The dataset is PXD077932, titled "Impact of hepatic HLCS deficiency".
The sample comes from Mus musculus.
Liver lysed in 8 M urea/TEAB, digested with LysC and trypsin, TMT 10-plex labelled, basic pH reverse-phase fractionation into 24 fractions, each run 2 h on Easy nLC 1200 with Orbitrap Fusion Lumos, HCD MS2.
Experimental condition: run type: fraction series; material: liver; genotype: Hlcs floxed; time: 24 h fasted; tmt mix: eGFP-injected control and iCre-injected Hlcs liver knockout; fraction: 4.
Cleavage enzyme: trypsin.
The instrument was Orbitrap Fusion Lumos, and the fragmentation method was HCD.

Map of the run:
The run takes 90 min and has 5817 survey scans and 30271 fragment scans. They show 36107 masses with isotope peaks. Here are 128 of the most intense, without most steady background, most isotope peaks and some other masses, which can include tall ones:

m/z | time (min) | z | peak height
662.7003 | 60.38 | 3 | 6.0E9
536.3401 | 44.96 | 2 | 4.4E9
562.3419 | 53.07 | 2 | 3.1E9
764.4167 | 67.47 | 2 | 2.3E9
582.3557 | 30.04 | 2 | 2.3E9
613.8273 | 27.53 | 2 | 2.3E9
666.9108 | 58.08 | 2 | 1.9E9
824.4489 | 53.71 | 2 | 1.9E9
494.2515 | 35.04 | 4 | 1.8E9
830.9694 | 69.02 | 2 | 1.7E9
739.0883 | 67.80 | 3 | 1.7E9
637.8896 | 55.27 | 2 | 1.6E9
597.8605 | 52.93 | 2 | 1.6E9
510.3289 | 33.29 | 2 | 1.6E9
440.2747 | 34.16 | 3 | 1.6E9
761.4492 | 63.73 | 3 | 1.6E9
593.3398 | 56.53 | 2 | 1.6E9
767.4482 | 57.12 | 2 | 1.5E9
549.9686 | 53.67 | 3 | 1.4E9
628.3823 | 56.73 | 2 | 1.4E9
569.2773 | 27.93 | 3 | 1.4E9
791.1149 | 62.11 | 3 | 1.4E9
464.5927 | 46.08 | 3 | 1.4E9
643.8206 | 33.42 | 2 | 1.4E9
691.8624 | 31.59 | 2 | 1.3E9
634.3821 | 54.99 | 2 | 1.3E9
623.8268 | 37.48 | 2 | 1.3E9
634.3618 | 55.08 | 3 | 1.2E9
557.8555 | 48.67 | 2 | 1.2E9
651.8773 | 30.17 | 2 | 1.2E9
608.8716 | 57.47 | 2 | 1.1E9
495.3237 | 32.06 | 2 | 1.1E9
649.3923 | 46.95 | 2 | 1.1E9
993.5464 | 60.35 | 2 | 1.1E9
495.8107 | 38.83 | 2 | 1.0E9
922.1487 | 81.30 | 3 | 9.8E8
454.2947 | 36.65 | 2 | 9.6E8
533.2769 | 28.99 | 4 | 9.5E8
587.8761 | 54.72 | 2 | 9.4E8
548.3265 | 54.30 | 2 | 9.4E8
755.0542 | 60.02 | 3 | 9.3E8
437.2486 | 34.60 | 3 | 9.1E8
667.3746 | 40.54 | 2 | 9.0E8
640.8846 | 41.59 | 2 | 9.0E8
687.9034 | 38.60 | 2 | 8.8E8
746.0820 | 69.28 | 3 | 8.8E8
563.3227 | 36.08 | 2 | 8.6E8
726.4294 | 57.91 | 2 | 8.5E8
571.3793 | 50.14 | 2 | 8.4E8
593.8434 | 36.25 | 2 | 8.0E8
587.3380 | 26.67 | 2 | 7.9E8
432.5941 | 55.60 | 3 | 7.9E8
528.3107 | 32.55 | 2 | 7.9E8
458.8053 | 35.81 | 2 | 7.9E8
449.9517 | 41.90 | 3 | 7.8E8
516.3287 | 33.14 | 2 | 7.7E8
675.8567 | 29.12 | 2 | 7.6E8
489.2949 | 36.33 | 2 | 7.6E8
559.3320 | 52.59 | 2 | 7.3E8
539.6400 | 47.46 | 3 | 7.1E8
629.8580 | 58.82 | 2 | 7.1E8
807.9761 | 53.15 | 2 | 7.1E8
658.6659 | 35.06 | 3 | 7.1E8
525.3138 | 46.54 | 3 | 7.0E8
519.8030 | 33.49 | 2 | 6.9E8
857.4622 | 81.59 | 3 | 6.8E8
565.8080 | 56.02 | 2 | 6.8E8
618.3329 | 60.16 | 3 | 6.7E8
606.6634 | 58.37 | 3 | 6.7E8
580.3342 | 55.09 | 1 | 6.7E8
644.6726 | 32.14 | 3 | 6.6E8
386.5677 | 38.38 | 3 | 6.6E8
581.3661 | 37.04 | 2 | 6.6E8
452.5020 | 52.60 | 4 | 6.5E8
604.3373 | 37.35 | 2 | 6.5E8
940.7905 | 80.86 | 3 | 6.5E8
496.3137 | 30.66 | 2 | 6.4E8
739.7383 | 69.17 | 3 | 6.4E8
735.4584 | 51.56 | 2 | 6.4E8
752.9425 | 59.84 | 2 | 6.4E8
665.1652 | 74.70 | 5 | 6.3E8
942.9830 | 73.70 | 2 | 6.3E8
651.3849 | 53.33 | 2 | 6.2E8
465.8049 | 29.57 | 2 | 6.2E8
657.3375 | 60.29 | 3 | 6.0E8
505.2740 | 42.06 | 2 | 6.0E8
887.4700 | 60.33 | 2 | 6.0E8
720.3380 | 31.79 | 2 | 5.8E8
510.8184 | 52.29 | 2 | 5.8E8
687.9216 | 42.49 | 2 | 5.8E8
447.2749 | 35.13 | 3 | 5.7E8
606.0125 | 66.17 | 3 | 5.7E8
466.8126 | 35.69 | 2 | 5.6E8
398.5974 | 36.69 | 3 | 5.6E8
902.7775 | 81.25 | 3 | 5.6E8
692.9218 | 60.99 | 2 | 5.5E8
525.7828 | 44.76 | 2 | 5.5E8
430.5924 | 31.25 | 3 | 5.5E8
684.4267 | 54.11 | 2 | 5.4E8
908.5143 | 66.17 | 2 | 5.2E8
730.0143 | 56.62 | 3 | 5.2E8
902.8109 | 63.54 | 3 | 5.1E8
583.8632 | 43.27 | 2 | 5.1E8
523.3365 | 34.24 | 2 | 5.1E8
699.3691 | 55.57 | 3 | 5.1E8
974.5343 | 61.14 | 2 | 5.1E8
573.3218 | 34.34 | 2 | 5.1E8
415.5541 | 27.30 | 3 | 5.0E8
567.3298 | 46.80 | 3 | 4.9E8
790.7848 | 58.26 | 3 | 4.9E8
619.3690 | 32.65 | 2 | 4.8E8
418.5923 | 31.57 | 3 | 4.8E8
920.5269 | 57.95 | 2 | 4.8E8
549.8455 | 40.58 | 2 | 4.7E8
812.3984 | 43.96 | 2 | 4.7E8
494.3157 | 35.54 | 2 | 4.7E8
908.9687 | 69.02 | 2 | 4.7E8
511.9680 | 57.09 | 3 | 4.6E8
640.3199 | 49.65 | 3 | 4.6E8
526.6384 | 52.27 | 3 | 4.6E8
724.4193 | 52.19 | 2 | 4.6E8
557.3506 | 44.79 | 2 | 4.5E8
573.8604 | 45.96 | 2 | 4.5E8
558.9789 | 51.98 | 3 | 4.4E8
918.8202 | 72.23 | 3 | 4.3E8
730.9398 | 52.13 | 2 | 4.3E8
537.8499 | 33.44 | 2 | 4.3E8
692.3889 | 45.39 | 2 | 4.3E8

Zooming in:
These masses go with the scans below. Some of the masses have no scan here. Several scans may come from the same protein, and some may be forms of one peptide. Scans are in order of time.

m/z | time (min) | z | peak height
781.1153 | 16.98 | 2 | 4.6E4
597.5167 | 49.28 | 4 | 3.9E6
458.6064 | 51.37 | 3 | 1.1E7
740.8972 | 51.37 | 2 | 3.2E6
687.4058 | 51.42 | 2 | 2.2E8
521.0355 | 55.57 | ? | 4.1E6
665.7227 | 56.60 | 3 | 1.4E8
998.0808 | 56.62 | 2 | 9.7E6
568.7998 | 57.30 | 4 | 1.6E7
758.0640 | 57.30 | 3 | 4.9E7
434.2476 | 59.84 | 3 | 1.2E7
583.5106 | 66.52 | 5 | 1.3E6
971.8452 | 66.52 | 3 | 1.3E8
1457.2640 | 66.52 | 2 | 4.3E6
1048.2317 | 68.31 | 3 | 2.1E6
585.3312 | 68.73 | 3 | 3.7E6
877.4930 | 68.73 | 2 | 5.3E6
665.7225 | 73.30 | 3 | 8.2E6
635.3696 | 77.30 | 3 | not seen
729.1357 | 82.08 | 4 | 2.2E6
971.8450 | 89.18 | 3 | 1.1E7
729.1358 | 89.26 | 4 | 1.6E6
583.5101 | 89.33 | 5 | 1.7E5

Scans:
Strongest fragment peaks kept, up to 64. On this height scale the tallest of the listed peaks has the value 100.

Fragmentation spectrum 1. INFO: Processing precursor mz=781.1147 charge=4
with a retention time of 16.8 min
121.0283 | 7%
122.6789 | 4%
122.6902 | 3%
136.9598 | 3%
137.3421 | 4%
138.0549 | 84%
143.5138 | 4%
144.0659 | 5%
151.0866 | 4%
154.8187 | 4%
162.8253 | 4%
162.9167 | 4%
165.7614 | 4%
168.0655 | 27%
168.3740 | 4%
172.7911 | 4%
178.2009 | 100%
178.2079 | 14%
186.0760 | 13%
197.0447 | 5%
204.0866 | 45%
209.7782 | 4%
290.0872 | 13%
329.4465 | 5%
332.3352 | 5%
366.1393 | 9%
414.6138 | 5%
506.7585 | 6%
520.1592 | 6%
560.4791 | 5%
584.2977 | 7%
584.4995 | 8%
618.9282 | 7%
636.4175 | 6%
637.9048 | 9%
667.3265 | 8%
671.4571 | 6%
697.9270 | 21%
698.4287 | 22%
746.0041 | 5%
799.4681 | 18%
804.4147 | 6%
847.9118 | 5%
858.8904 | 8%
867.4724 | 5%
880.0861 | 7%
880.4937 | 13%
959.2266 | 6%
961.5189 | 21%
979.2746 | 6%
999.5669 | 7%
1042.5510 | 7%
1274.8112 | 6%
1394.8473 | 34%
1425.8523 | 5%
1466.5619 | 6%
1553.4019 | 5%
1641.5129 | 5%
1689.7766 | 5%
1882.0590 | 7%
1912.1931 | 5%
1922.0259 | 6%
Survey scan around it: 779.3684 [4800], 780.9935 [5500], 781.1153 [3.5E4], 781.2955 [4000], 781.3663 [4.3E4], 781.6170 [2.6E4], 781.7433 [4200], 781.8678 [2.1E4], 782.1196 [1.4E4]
Plausible peptides: unknown

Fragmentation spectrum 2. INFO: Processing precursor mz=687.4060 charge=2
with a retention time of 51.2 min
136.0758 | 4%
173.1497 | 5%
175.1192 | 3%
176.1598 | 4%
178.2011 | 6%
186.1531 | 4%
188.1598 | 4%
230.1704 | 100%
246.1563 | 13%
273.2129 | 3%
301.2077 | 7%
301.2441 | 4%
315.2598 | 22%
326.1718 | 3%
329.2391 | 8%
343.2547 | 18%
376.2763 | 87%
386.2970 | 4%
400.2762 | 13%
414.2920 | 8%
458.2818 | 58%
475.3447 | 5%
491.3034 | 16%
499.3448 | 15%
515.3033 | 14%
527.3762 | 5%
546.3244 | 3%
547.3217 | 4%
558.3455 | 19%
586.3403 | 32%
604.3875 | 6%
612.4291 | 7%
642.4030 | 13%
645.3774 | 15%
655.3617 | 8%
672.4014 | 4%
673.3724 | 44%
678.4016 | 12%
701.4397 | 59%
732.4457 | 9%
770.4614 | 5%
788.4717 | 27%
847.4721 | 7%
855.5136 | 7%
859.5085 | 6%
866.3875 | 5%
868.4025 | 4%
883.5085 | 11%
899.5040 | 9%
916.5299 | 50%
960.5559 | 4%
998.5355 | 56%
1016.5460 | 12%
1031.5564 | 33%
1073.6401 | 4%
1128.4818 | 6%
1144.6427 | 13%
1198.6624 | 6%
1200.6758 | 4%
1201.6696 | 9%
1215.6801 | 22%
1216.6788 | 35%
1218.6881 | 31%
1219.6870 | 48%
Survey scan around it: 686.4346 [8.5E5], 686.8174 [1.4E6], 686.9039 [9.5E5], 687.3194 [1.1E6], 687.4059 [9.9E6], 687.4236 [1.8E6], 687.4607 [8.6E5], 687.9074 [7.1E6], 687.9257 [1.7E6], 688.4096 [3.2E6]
Plausible peptides: {"[TMT6plex]-IDGASPLDK[TMT6plex]": "99%"}
From: Alcohol dehydrogenase 1 (Adh1, P00329)
Peak annotations:
* 376.28 = y1
* 491.30 = y2
* 604.39 = y3
* 701.44 = y4
* 788.47 = y5
* 859.51 = y6
* 916.53 = y7
* 1031.56 = y8
* 343.25 = b1
* 458.28 = b2
* 515.30 = b3
* 586.34 = b4
* 673.37 = b5
* 883.51 = b7
* 998.54 = b8
* 770.46 = y5-H2O
* 899.50 = y7-NH3
* 655.36 = b5-H2O
* 315.26 = a1
* 558.35 = a4
* 645.38 = a5
* 855.51 = a7
* 678.40 = p-H2O++
* 326.17 = int(PLD)
* 230.17 = tag ion

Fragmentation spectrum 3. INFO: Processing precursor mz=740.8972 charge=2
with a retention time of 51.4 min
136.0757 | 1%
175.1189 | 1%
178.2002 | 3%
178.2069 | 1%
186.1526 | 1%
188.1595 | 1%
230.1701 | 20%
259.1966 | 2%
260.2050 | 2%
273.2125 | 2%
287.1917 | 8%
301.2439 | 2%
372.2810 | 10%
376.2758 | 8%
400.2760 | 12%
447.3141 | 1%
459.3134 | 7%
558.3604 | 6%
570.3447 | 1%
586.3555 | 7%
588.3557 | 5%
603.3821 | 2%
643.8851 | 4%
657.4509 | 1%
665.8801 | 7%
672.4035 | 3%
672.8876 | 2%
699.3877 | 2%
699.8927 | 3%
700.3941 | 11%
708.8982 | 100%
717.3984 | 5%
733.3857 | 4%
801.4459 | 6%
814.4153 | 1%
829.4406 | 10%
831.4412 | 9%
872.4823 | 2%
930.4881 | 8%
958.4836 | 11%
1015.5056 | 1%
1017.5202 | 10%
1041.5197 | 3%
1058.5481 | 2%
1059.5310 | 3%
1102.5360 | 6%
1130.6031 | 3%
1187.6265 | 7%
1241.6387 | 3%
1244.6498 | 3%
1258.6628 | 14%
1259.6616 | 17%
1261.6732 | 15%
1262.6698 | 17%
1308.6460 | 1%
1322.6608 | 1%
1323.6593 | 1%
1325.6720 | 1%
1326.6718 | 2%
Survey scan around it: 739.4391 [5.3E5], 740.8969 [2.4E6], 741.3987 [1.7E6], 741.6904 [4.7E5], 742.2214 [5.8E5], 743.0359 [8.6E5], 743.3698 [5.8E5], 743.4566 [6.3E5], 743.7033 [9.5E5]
Plausible peptides: {"[TMT6plex]-GLWNEEM[Oxidation]K[TMT6plex]": "99%"}
From: Ribonucleoside-diphosphate reductase large subunit (Rrm1, P07742)
Peak annotations:
* 376.28 = y1
* 287.19 = b1
* 400.28 = b2
* 586.36 = b3
* 700.39 = b4
* 829.44 = b5
* 958.48 = b6
* 459.31 = y2-CH4SO
* 588.36 = y3-CH4SO
* 717.40 = y4-CH4SO
* 831.44 = y5-CH4SO
* 1017.52 = y6-CH4SO
* 1130.60 = y7-CH4SO
* 1041.52 = b7-CH4SO
* 259.20 = a1
* 372.28 = a2
* 558.36 = a3
* 672.40 = a4
* 801.45 = a5
* 930.49 = a6
* 708.90 = p-CH4SO++
* 230.17 = tag ion

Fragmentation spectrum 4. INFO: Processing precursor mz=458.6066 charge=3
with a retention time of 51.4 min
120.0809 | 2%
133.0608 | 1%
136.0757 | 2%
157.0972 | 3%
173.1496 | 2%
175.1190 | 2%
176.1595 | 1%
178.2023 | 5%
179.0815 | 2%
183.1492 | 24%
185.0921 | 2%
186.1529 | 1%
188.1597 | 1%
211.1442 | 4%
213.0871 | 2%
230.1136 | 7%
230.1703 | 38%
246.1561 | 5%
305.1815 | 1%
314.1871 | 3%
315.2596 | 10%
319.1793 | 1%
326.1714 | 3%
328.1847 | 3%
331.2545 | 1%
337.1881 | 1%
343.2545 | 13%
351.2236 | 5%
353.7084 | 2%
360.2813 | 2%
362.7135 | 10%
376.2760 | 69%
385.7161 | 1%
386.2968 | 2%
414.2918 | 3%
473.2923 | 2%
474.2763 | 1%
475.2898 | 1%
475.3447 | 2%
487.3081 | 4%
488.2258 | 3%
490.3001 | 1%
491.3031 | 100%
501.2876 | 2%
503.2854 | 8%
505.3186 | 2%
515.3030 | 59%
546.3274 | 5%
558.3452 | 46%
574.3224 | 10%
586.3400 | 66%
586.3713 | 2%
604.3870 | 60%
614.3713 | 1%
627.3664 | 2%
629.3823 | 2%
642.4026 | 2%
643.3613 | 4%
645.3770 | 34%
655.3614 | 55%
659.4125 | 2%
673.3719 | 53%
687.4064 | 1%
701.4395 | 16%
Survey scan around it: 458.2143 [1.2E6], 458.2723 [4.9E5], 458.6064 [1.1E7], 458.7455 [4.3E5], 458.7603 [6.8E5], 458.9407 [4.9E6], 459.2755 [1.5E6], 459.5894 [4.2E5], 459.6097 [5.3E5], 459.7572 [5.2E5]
Same neutral mass as scan 2, in a different charge state and at about the same time. Recurring here: scan 2's b1, b3, b4, b5, y1, y2, y3 and y4.
Plausible peptides: {"[TMT6plex]-IDGASPLDK[TMT6plex]": "99%"}
From: Alcohol dehydrogenase 1 (Adh1, P00329)
Peak annotations:
* 376.28 = y1
* 491.30 = y2
* 246.16 = y2++
* 604.39 = y3
* 701.44 = y4
* 351.22 = y4++
* 343.25 = b1
* 515.30 = b3
* 586.34 = b4
* 673.37 = b5
* 473.29 = y2-H2O
* 474.28 = y2-NH3
* 586.37 = y3-H2O
* 655.36 = b5-H2O
* 315.26 = a1
* 487.31 = a3
* 558.35 = a4
* 645.38 = a5
* 687.41 = p++
* 157.10 = int(SP-CO)
* 183.15 = int(PL-CO)
* 185.09 = int(SP)
* 211.14 = int(PL)
* 326.17 = int(PLD)
* 230.17 = tag ion

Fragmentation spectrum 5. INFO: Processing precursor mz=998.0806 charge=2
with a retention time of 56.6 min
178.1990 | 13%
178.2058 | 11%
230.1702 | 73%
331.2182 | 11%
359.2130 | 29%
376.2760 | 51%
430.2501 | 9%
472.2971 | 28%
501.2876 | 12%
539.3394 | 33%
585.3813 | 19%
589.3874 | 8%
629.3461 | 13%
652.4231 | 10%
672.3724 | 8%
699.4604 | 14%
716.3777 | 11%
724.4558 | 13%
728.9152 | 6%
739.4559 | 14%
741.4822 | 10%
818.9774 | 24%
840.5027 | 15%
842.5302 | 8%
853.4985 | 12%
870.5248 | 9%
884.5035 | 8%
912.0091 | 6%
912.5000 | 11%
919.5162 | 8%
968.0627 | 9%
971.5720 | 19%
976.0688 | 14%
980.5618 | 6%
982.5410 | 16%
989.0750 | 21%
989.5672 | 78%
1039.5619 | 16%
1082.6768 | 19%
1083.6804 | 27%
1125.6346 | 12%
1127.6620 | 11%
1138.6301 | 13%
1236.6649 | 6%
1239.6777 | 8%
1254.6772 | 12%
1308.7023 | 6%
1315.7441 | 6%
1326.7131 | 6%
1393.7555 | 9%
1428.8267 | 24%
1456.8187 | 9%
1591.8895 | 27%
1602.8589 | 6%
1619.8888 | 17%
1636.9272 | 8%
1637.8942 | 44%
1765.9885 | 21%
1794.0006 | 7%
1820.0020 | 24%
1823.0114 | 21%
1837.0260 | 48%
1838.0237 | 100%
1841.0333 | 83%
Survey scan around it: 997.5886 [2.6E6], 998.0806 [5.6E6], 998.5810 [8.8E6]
Plausible peptides: {"[TMT6plex]-ELIREEGVTSLYK[TMT6plex]": "99%"}
From: Mitochondrial carnitine/acylcarnitine carrier protein (Slc25a20, Q9Z2Z6)
Peak annotations:
* 376.28 = y1
* 539.34 = y2
* 652.42 = y3
* 739.46 = y4
* 840.50 = y5
* 1125.63 = y8
* 1254.68 = y9
* 818.98 = y12++
* 359.21 = b1
* 472.30 = b2
* 585.38 = b3
* 741.48 = b4
* 870.52 = b5
* 672.37 = b10++
* 1456.82 = b11
* 728.92 = b11++
* 1619.89 = b12
* 1236.66 = y9-H2O
* 1393.76 = y10-NH3
* 724.46 = b4-NH3
* 853.50 = b5-NH3
* 982.54 = b6-NH3
* 1039.56 = b7-NH3
* 1138.63 = b8-NH3
* 1239.68 = b9-NH3
* 1326.71 = b10-NH3
* 1602.86 = b12-NH3
* 331.22 = a1
* 842.53 = a5
* 1428.83 = a11
* 1591.89 = a12
* 989.08 = p-H2O++
* 989.57 = p-NH3++
* 230.17 = tag ion

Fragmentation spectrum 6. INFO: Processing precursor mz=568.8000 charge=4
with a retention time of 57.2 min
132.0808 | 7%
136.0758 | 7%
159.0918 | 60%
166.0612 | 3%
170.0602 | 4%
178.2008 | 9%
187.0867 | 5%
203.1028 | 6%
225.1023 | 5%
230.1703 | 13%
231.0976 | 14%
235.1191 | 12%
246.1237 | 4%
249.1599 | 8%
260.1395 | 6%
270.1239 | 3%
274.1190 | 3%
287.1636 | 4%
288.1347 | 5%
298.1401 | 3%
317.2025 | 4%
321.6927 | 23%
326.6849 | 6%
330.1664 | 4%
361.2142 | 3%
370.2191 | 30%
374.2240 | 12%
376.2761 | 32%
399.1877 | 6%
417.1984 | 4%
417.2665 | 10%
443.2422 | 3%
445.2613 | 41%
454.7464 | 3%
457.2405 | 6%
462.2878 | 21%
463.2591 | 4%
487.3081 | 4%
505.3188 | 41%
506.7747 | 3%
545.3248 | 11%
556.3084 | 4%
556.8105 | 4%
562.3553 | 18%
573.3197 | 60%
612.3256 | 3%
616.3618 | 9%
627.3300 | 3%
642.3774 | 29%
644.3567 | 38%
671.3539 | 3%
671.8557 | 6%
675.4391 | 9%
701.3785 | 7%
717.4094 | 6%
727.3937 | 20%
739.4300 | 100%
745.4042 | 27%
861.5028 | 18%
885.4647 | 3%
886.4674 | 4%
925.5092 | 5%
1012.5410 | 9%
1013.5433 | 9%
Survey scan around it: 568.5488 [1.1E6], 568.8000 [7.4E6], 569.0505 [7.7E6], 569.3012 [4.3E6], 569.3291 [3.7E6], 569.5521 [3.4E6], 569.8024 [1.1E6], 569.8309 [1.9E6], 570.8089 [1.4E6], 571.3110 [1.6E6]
Plausible peptides: {"[TMT6plex]-SGAQATWTEVSWPHEK[TMT6plex]": "99%"}
From: Hemopexin (Hpx, Q91X72)
Peak annotations:
* 376.28 = y1
* 505.32 = y2
* 642.38 = y3
* 321.69 = y3++
* 739.43 = y4
* 370.22 = y4++
* 925.51 = y5
* 463.26 = y5++
* 1012.54 = y6
* 506.77 = y6++
* 556.31 = y7++
* 671.35 = y9++
* 317.20 = b1
* 374.22 = b2
* 445.26 = b3
* 573.32 = b4
* 644.36 = b5
* 745.40 = b6
* 487.31 = y2-H2O
* 361.21 = y4-H2O++
* 454.75 = y5-NH3++
* 627.33 = b5-NH3
* 727.39 = b6-H2O
* 417.27 = a3
* 545.32 = a4
* 616.36 = a5
* 717.41 = a6
* 203.10 = int(TE-CO)
* 231.10 = int(TE)
* 235.12 = int(PH)
* 246.12 = int(SW-CO)
* 260.14 = int(TW-CO)
* 270.12 = int(TW-H2O)
* 274.12 = int(SW)
* 288.13 = int(TW)
* 330.17 = int(TEV)
* 417.20 = int(TEVS)
* 159.09 = imm. W
* 230.17 = tag ion
* 556.81 = y7++ isotope
* 1013.54 = y6 isotope

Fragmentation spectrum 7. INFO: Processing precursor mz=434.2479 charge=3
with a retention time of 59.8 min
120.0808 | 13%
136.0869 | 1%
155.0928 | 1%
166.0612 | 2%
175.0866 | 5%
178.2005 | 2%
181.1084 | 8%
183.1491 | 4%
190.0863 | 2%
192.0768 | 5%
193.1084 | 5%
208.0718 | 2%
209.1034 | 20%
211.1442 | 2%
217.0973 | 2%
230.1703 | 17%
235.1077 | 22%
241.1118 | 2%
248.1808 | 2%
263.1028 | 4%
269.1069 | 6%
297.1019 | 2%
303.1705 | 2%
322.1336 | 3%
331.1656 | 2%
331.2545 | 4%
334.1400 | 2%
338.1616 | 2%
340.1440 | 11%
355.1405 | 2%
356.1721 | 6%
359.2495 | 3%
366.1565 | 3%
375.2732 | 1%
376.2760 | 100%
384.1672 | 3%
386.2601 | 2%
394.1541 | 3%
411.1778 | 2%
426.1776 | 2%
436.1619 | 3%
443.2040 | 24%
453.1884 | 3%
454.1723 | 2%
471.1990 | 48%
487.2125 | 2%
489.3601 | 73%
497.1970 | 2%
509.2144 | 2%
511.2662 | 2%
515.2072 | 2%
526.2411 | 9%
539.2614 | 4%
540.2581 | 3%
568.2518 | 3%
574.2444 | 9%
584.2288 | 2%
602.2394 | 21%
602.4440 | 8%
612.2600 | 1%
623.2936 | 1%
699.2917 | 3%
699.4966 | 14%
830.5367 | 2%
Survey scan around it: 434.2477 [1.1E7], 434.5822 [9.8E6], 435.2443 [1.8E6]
Plausible peptides: {"DFAHMPLLK[TMT6plex]": "99%"}
From: Sterol 26-hydroxylase, mitochondrial (Cyp27a1, Q9DBG1)
Peak annotations:
* 376.28 = y1
* 489.36 = y2
* 602.44 = y3
* 699.50 = y4
* 830.54 = y5
* 263.10 = b2
* 334.14 = b3
* 471.20 = b4
* 602.24 = b5
* 699.29 = b6
* 359.25 = y1-NH3
* 453.19 = b4-H2O
* 584.23 = b5-H2O
* 235.11 = a2
* 443.20 = a4
* 574.24 = a5
* 181.11 = int(AH-CO)
* 183.15 = int(PL-CO)
* 209.10 = int(AH)
* 211.14 = int(PL)
* 241.11 = int(HM-CO)
* 269.11 = int(HM)
* 340.14 = int(AHM)
* 356.17 = int(FAH)
* 366.16 = int(HMP)
* 487.21 = int(FAHM)
* 120.08 = imm. F
* 230.17 = tag ion

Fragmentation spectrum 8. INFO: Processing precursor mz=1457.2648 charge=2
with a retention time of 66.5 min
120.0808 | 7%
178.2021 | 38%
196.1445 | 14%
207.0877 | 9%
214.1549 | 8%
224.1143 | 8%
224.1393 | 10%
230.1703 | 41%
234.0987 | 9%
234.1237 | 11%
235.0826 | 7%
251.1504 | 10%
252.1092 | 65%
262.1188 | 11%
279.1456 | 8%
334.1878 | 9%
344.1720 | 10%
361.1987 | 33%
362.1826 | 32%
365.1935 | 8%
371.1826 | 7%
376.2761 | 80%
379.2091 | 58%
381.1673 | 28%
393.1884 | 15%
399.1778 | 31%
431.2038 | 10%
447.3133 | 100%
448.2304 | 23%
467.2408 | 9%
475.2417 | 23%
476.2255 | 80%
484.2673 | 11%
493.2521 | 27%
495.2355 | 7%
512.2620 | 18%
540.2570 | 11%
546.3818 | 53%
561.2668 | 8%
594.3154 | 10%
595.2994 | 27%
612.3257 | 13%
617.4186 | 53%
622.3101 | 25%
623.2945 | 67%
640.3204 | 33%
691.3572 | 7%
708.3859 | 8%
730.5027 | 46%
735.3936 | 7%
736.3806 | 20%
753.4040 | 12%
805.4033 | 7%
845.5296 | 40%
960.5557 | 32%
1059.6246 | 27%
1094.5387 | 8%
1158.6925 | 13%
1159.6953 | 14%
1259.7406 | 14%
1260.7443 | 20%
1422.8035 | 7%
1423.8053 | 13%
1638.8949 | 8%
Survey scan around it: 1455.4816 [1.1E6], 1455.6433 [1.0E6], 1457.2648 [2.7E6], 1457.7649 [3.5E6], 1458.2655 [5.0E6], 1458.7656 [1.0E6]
Plausible peptides: {"QIHNFISTSTFSQYTVVDDIAVAK[TMT6plex]": "99%"}
From: Alcohol dehydrogenase 1 (Adh1, P00329)
Peak annotations:
* 376.28 = y1
* 447.31 = y2
* 546.38 = y3
* 617.42 = y4
* 730.50 = y5
* 845.53 = y6
* 960.56 = y7
* 1059.62 = y8
* 1158.69 = y9
* 1259.74 = y10
* 1422.80 = y11
* 379.21 = b3
* 493.25 = b4
* 640.32 = b5
* 753.40 = b6
* 224.14 = b2-H2O
* 361.20 = b3-H2O
* 362.18 = b3-NH3
* 475.24 = b4-H2O
* 476.23 = b4-NH3
* 622.31 = b5-H2O
* 623.29 = b5-NH3
* 735.39 = b6-H2O
* 736.38 = b6-NH3
* 214.15 = a2
* 612.33 = a5
* 224.11 = int(HN-CO)
* 234.12 = int(NF-CO)
* 251.15 = int(IH)
* 252.11 = int(HN)
* 262.12 = int(NF)
* 365.19 = int(IHN)
* 399.18 = int(HNF)
* 512.26 = int(IHNF)
* 120.08 = imm. F
* 230.17 = tag ion
* 1159.70 = y9 isotope
* 1260.74 = y10 isotope

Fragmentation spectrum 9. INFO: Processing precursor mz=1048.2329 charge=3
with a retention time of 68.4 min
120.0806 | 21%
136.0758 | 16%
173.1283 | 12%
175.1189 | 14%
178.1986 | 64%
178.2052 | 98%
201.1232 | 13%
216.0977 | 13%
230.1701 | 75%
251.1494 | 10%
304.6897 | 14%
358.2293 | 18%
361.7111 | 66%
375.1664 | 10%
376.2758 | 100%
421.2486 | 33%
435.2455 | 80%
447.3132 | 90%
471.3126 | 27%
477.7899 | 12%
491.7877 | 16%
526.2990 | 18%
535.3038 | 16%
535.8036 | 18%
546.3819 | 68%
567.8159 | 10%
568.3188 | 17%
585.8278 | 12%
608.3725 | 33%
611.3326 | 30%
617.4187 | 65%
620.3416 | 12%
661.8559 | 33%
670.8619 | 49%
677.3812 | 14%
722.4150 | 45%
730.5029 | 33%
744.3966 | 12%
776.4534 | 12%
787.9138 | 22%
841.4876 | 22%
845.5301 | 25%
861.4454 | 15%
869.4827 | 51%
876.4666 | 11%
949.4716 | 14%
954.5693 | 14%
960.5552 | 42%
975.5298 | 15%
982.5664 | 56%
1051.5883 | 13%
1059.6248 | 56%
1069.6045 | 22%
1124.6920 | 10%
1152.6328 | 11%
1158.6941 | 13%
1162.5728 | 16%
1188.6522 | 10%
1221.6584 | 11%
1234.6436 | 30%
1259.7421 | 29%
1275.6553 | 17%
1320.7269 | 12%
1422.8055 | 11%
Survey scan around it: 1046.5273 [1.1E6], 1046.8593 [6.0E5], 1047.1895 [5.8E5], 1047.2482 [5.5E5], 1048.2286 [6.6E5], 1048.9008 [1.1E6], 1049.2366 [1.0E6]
Relative to scan 8, the neutral mass is about 229.16 Da heavier. Shared peaks include that scan's y4, y5, y6, y7, y8, y9, y10 and y11. Moved by the same mass: scan 8's b3 to 608.37, b4 to 722.42, b5 to 869.48, b6 to 982.57.
Plausible peptides: {"[TMT6plex]-QIHNFISTSTFSQYTVVDDIAVAK[TMT6plex]": "99%"}
From: Alcohol dehydrogenase 1 (Adh1, P00329)
Peak annotations:
* 376.28 = y1
* 447.31 = y2
* 546.38 = y3
* 617.42 = y4
* 730.50 = y5
* 845.53 = y6
* 960.56 = y7
* 1059.62 = y8
* 1158.69 = y9
* 1259.74 = y10
* 1422.81 = y11
* 358.23 = b1
* 471.31 = b2
* 608.37 = b3
* 304.69 = b3++
* 722.42 = b4
* 361.71 = b4++
* 869.48 = b5
* 435.25 = b5++
* 982.57 = b6
* 491.79 = b6++
* 1069.60 = b7
* 535.30 = b7++
* 585.83 = b8++
* 1051.59 = b7-H2O
* 526.30 = b7-H2O++
* 1152.63 = b8-H2O
* 620.34 = b9-H2O++
* 670.86 = b10-H2O++
* 744.40 = b11-H2O++
* 787.91 = b12-H2O++
* 841.49 = a5
* 954.57 = a6
* 173.13 = int(IS-CO)
* 201.12 = int(IS)
* 216.10 = int(SQ)
* 251.15 = int(IH)
* 120.08 = imm. F
* 136.08 = imm. Y
* 230.17 = tag ion
* 535.80 = b7++ isotope

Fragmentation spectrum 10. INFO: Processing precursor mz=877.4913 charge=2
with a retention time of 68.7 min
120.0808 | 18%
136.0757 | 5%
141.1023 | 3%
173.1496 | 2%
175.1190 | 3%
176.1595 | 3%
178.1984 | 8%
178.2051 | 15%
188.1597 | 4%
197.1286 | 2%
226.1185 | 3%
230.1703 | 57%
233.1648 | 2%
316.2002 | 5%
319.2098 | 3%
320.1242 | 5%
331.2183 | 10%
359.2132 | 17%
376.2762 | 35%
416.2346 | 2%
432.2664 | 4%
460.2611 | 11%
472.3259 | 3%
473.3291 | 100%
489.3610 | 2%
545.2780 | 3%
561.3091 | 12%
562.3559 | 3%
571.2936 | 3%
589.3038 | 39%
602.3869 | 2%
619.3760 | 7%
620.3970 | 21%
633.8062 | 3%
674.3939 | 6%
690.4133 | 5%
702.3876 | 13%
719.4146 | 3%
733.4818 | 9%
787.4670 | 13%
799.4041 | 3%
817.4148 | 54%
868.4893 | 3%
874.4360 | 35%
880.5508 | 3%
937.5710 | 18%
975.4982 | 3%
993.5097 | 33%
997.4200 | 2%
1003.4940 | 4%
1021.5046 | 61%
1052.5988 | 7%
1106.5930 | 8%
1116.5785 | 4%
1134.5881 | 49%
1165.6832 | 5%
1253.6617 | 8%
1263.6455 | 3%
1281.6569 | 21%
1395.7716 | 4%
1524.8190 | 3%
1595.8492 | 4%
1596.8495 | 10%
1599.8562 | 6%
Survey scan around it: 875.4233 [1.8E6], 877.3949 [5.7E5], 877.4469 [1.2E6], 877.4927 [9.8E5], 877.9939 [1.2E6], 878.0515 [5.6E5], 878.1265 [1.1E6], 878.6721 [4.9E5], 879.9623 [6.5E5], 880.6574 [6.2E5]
Plausible peptides: {"[TMT6plex]-ETEIN[Deamidated]GFLFPK[TMT6plex]": "99%"}
From: Sterol 26-hydroxylase, mitochondrial (Cyp27a1, Q9DBG1)
Peak annotations:
* 376.28 = y1
* 473.33 = y2
* 620.40 = y3
* 733.48 = y4
* 880.55 = y5
* 937.57 = y6
* 1052.60 = y7
* 1165.68 = y8
* 1395.77 = y10
* 359.21 = b1
* 460.26 = b2
* 589.30 = b3
* 702.39 = b4
* 817.41 = b5
* 874.44 = b6
* 1021.50 = b7
* 1134.59 = b8
* 1281.66 = b9
* 602.39 = y3-H2O
* 571.29 = b3-H2O
* 799.40 = b5-H2O
* 1003.49 = b7-H2O
* 1116.58 = b8-H2O
* 1263.65 = b9-H2O
* 331.22 = a1
* 432.27 = a2
* 561.31 = a3
* 674.39 = a4
* 993.51 = a7
* 1106.59 = a8
* 1253.66 = a9
* 868.49 = p-H2O++
* 320.12 = int(N[Deamidated]GF)
* 120.08 = imm. F
* 230.17 = tag ion

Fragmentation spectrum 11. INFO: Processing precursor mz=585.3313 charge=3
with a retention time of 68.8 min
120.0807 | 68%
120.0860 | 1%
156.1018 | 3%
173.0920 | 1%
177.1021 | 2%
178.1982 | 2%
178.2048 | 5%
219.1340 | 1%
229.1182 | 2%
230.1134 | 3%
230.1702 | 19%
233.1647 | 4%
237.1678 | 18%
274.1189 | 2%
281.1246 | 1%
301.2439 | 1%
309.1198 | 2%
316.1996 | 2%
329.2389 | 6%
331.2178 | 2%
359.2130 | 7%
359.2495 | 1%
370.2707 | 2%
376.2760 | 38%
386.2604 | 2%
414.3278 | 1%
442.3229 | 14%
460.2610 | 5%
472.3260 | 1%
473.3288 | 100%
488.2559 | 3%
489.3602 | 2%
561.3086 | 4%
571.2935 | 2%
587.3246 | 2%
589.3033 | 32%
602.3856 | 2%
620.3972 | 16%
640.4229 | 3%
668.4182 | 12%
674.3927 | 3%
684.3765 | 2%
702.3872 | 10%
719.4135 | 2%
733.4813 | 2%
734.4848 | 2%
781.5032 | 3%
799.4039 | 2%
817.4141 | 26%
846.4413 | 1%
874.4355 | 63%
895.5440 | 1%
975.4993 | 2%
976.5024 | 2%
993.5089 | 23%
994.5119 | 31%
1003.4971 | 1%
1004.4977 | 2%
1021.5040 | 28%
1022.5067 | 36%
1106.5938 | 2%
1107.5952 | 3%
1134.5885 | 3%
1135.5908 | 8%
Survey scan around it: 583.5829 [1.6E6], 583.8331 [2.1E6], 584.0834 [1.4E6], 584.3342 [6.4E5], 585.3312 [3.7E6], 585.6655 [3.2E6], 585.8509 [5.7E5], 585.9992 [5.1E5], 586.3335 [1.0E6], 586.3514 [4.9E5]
The same neutral mass as scan 10, in a different charge state and at about the same time. The peaks in common include scan 10's b5, b6, b7, b8, y1, y2, y3 and y4.
Plausible peptides: {"[TMT6plex]-ETEIN[Deamidated]GFLFPK[TMT6plex]": "99%"}
From: Sterol 26-hydroxylase, mitochondrial (Cyp27a1, Q9DBG1)
Peak annotations:
* 376.28 = y1
* 473.33 = y2
* 237.17 = y2++
* 620.40 = y3
* 733.48 = y4
* 359.21 = b1
* 460.26 = b2
* 589.30 = b3
* 702.39 = b4
* 817.41 = b5
* 874.44 = b6
* 1021.50 = b7
* 1134.59 = b8
* 359.25 = y1-NH3
* 602.39 = y3-H2O
* 571.29 = b3-H2O
* 684.38 = b4-H2O
* 799.40 = b5-H2O
* 1003.50 = b7-H2O
* 331.22 = a1
* 561.31 = a3
* 674.39 = a4
* 846.44 = a6
* 993.51 = a7
* 1106.59 = a8
* 229.12 = int(IN[Deamidated])
* 120.08 = imm. F
* 230.17 = tag ion

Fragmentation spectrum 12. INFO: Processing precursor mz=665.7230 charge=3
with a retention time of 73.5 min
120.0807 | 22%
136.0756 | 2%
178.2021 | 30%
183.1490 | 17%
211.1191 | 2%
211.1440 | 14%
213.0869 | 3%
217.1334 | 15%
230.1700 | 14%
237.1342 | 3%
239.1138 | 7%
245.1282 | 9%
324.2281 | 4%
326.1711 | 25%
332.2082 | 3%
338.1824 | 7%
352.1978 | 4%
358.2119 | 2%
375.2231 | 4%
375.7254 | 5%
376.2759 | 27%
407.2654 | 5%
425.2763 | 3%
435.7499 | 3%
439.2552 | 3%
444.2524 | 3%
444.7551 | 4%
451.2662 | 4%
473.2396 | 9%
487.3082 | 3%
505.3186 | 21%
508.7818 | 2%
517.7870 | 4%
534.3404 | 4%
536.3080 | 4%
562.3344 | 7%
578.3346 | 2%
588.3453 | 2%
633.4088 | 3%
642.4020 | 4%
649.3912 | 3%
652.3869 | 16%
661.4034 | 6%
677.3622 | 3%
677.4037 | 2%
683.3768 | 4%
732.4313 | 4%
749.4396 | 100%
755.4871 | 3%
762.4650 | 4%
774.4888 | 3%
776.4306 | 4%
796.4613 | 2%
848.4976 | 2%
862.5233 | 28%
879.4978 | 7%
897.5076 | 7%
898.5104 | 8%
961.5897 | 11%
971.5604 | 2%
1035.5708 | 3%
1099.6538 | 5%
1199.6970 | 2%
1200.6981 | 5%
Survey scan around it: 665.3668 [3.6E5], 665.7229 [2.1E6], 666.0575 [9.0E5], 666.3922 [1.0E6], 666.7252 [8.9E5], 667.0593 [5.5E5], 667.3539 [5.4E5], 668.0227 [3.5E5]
Plausible peptides: {"FPLDPLITHVLPFEK[TMT6plex]": "99%"}
From: Alcohol dehydrogenase 1 (Adh1, P00329)
Peak annotations:
* 376.28 = y1
* 505.32 = y2
* 652.39 = y3
* 749.44 = y4
* 375.22 = y4++
* 862.52 = y5
* 961.59 = y6
* 1199.70 = y8
* 245.13 = b2
* 358.21 = b3
* 473.24 = b4
* 683.38 = b6
* 796.46 = b7
* 897.51 = b8
* 517.79 = b9++
* 487.31 = y2-H2O
* 879.50 = b8-H2O
* 508.78 = b9-H2O++
* 217.13 = a2
* 183.15 = int(PL-CO)
* 211.12 = int(TH-CO)
* 211.14 = int(PL)
* 213.09 = int(DP)
* 237.13 = int(HV)
* 239.11 = int(TH)
* 324.23 = int(PLI)
* 326.17 = int(PLD)
* 338.18 = int(THV)
* 352.20 = int(ITH)
* 425.28 = int(PLIT)
* 439.26 = int(LDPL)
* 451.27 = int(ITHV)
* 536.31 = int(PLDPL)
* 562.33 = int(PLITH)
* 649.39 = int(PLDPLI)
* 661.40 = int(PLITHV)
* 120.08 = imm. F
* 230.17 = tag ion
* 898.51 = b8 isotope

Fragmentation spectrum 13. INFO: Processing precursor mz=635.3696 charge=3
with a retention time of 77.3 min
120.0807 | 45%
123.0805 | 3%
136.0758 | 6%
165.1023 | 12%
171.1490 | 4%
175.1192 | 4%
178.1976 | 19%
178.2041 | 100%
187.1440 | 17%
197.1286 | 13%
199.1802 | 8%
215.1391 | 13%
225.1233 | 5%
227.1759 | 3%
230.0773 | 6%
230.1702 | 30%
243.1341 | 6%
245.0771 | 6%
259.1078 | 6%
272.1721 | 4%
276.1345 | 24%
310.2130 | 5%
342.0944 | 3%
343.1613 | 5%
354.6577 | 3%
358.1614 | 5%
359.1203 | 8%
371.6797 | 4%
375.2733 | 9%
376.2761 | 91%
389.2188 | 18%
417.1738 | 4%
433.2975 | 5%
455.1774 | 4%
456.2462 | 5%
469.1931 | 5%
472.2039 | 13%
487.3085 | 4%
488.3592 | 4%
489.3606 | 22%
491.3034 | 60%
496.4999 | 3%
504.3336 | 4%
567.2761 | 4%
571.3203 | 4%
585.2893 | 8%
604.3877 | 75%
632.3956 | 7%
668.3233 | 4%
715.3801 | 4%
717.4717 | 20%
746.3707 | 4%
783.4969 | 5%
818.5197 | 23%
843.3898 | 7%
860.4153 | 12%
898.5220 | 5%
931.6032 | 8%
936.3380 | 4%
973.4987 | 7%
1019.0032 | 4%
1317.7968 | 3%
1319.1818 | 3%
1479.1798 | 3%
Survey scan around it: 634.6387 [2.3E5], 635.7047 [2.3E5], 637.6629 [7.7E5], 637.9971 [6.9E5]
Plausible peptides: {"FQILNDEIITILDK[TMT6plex]": "99%"}
From: Cytoplasmic FMR1-interacting protein 1 (Cyfip1, Q7TMB8)
Peak annotations:
* 376.28 = y1
* 491.30 = y2
* 604.39 = y3
* 717.47 = y4
* 818.52 = y5
* 931.60 = y6
* 276.13 = b2
* 389.22 = b3
* 860.42 = b7
* 973.50 = b8
* 259.11 = b2-NH3
* 843.39 = b7-NH3
* 187.14 = int(IT-CO)
* 197.13 = int(IT-H2O)
* 199.18 = int(IL-CO)
* 215.14 = int(IT)
* 225.12 = int(EI-H2O)
* 227.18 = int(IL)
* 230.08 = int(ND)
* 243.13 = int(EI)
* 245.08 = int(DE)
* 343.16 = int(LND)
* 358.16 = int(DEI)
* 359.12 = int(NDE)
* 456.25 = int(ILND)
* 472.20 = int(LNDE)
* 120.08 = imm. F
* 230.17 = tag ion

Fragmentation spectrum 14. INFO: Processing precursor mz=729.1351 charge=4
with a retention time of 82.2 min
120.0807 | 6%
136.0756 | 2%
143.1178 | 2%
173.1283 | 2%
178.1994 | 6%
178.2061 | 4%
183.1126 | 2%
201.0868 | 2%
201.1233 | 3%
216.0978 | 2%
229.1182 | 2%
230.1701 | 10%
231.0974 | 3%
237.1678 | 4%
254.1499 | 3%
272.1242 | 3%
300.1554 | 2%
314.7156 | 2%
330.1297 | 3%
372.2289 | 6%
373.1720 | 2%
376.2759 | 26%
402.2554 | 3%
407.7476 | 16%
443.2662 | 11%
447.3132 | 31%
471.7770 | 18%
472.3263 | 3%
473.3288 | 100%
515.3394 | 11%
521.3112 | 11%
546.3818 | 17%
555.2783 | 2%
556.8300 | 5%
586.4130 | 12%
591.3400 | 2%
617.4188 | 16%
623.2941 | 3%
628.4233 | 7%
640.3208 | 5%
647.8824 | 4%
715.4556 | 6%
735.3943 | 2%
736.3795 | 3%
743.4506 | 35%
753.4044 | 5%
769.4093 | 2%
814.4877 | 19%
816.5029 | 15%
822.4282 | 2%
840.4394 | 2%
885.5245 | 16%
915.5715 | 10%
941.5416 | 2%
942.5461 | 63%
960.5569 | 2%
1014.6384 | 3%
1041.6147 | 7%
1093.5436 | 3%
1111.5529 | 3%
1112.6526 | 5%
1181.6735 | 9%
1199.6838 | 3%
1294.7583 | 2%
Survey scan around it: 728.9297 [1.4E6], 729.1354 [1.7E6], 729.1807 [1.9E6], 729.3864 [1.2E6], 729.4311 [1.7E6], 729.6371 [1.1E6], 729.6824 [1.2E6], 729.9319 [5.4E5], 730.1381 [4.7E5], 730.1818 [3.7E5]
Same neutral mass as scan 8, in a different charge state, but 16 min later. The peaks in common include that scan's b5, b6, y1, y2, y3, y4 and y7.
Plausible peptides: {"QIHNFISTSTFSQYTVVDDIAVAK[TMT6plex]": "90%"}
From: Alcohol dehydrogenase 1 (Adh1, P00329)
Peak annotations:
* 376.28 = y1
* 447.31 = y2
* 546.38 = y3
* 617.42 = y4
* 960.56 = y7
* 640.32 = b5
* 753.40 = b6
* 840.44 = b7
* 942.55 = y7-H2O
* 471.78 = y7-H2O++
* 1041.61 = y8-H2O
* 521.31 = y8-H2O++
* 623.29 = b5-NH3
* 735.39 = b6-H2O
* 736.38 = b6-NH3
* 822.43 = b7-H2O
* 1111.55 = b10-H2O
* 300.16 = int(DIA)
* 330.13 = int(VDD)
* 120.08 = imm. F
* 136.08 = imm. Y
* 230.17 = tag ion

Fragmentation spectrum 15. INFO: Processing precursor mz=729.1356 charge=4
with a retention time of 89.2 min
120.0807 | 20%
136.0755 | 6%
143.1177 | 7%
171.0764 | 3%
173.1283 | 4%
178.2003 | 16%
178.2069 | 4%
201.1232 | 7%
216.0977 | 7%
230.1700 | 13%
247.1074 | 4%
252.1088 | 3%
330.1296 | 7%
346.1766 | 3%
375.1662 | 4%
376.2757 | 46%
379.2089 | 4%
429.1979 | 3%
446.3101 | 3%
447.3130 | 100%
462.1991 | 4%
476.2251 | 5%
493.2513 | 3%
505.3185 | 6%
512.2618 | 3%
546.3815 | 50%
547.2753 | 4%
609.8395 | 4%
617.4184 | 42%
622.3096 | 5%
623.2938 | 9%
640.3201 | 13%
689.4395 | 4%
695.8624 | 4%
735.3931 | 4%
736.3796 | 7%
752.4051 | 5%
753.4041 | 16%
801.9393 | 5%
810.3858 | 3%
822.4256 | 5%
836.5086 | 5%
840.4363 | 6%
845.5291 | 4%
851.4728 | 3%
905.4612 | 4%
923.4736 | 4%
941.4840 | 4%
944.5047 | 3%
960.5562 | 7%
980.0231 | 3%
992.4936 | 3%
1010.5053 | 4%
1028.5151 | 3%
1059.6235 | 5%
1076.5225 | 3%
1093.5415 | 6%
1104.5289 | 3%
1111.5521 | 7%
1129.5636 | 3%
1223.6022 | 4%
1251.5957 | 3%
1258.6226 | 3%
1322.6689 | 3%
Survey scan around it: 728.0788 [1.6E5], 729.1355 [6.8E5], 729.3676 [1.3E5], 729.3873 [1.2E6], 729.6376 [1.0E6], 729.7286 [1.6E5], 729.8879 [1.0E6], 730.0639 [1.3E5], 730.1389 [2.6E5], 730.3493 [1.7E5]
Same neutral mass as scan 8, at another charge, but 23 min later. The peaks in common include scan 8's b6, y1, y2, y3, y4, y6, y7 and y8.
Plausible peptides: {"QIHNFISTSTFSQYTVVDDIAVAK[TMT6plex]": "99%"}
From: Alcohol dehydrogenase 1 (Adh1, P00329)
Peak annotations:
* 376.28 = y1
* 447.31 = y2
* 546.38 = y3
* 617.42 = y4
* 845.53 = y6
* 960.56 = y7
* 1059.62 = y8
* 379.21 = b3
* 493.25 = b4
* 640.32 = b5
* 753.40 = b6
* 840.44 = b7
* 941.48 = b8
* 1028.52 = b9
* 1129.56 = b10
* 476.23 = b4-NH3
* 622.31 = b5-H2O
* 623.29 = b5-NH3
* 735.39 = b6-H2O
* 736.38 = b6-NH3
* 822.43 = b7-H2O
* 923.47 = b8-H2O
* 1010.51 = b9-H2O
* 1111.55 = b10-H2O
* 1258.62 = b11-H2O
* 173.13 = int(IS-CO)
* 201.12 = int(IS)
* 216.10 = int(SQ)
* 252.11 = int(HN)
* 330.13 = int(VDD)
* 429.20 = int(VVDD)
* 512.26 = int(IHNF)
* 120.08 = imm. F
* 136.08 = imm. Y
* 230.17 = tag ion

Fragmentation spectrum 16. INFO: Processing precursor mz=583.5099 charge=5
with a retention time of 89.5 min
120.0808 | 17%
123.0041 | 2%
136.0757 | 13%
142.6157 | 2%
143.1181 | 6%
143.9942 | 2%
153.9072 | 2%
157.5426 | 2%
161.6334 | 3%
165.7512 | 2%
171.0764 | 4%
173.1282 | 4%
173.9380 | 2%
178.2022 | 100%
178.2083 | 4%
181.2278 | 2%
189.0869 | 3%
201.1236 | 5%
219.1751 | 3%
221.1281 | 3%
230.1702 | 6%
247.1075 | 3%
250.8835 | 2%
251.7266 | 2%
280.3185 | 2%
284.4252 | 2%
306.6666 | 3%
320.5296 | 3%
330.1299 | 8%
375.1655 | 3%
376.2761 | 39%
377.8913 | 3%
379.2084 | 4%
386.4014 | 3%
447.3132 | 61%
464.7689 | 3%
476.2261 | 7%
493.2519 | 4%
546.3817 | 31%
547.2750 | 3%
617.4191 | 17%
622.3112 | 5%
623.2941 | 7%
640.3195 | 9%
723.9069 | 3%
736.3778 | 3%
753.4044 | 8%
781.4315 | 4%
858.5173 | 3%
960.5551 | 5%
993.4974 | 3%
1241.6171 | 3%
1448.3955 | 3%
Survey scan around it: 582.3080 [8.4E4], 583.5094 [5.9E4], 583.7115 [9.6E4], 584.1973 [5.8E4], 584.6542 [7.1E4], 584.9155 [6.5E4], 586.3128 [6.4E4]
Same neutral mass as scan 15, in a different charge state and at about the same time. The peaks in common include scan 15's b4, b5, b6, y1, y2, y3, y4 and y7.
Plausible peptides: {"QIHNFISTSTFSQYTVVDDIAVAK[TMT6plex]": "90%"}
From: Alcohol dehydrogenase 1 (Adh1, P00329)
Peak annotations:
* 376.28 = y1
* 447.31 = y2
* 546.38 = y3
* 617.42 = y4
* 960.56 = y7
* 379.21 = b3
* 493.25 = b4
* 640.32 = b5
* 753.40 = b6
* 476.23 = b4-NH3
* 622.31 = b5-H2O
* 623.29 = b5-NH3
* 736.38 = b6-NH3
* 171.08 = int(ST-H2O)
* 173.13 = int(IS-CO)
* 189.09 = int(ST)
* 201.12 = int(IS)
* 330.13 = int(VDD)
* 120.08 = imm. F
* 136.08 = imm. Y
* 230.17 = tag ion

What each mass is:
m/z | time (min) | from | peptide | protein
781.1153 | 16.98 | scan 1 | unassigned | -
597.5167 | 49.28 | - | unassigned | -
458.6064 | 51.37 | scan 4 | [TMT6plex]-IDGASPLDK[TMT6plex] | Adh1
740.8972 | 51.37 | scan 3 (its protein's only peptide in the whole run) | [TMT6plex]-GLWNEEM[Oxidation]K[TMT6plex] | Rrm1 (rests on one peptide)
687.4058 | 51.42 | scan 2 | [TMT6plex]-IDGASPLDK[TMT6plex] | Adh1
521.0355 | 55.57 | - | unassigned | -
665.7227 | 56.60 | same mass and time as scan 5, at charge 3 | [TMT6plex]-ELIREEGVTSLYK[TMT6plex] | Slc25a20
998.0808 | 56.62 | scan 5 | [TMT6plex]-ELIREEGVTSLYK[TMT6plex] | Slc25a20
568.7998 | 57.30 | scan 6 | [TMT6plex]-SGAQATWTEVSWPHEK[TMT6plex] | Hpx
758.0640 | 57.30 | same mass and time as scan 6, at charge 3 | [TMT6plex]-SGAQATWTEVSWPHEK[TMT6plex] | Hpx
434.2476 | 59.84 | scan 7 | DFAHMPLLK[TMT6plex] | Cyp27a1
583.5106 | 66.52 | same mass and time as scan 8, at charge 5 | QIHNFISTSTFSQYTVVDDIAVAK[TMT6plex] | Adh1
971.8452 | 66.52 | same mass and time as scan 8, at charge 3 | QIHNFISTSTFSQYTVVDDIAVAK[TMT6plex] | Adh1
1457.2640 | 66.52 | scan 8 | QIHNFISTSTFSQYTVVDDIAVAK[TMT6plex] | Adh1
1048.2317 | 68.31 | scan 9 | [TMT6plex]-QIHNFISTSTFSQYTVVDDIAVAK[TMT6plex] | Adh1
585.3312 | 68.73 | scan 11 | [TMT6plex]-ETEIN[Deamidated]GFLFPK[TMT6plex] | Cyp27a1
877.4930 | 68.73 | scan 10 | [TMT6plex]-ETEIN[Deamidated]GFLFPK[TMT6plex] | Cyp27a1
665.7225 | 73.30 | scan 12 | FPLDPLITHVLPFEK[TMT6plex] | Adh1
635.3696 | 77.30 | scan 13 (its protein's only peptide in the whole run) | FQILNDEIITILDK[TMT6plex] | Cyfip1 (rests on one peptide)
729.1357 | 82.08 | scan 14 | QIHNFISTSTFSQYTVVDDIAVAK[TMT6plex] | Adh1
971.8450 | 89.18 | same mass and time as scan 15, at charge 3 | QIHNFISTSTFSQYTVVDDIAVAK[TMT6plex] | Adh1
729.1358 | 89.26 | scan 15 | QIHNFISTSTFSQYTVVDDIAVAK[TMT6plex] | Adh1
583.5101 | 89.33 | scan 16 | QIHNFISTSTFSQYTVVDDIAVAK[TMT6plex] | Adh1

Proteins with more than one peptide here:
- Scans 2, 4, 8, 9, 12, 14, 15 and 16: 3 peptides of Alcohol dehydrogenase 1 (Adh1, P00329). These scans cover residues 137-169 and 341-355 of its 375 residues.
- Scans 7, 10 and 11: 2 peptides of Sterol 26-hydroxylase, mitochondrial (Cyp27a1, Q9DBG1). These scans cover residues 381-389 and 413-423 of its 533 residues.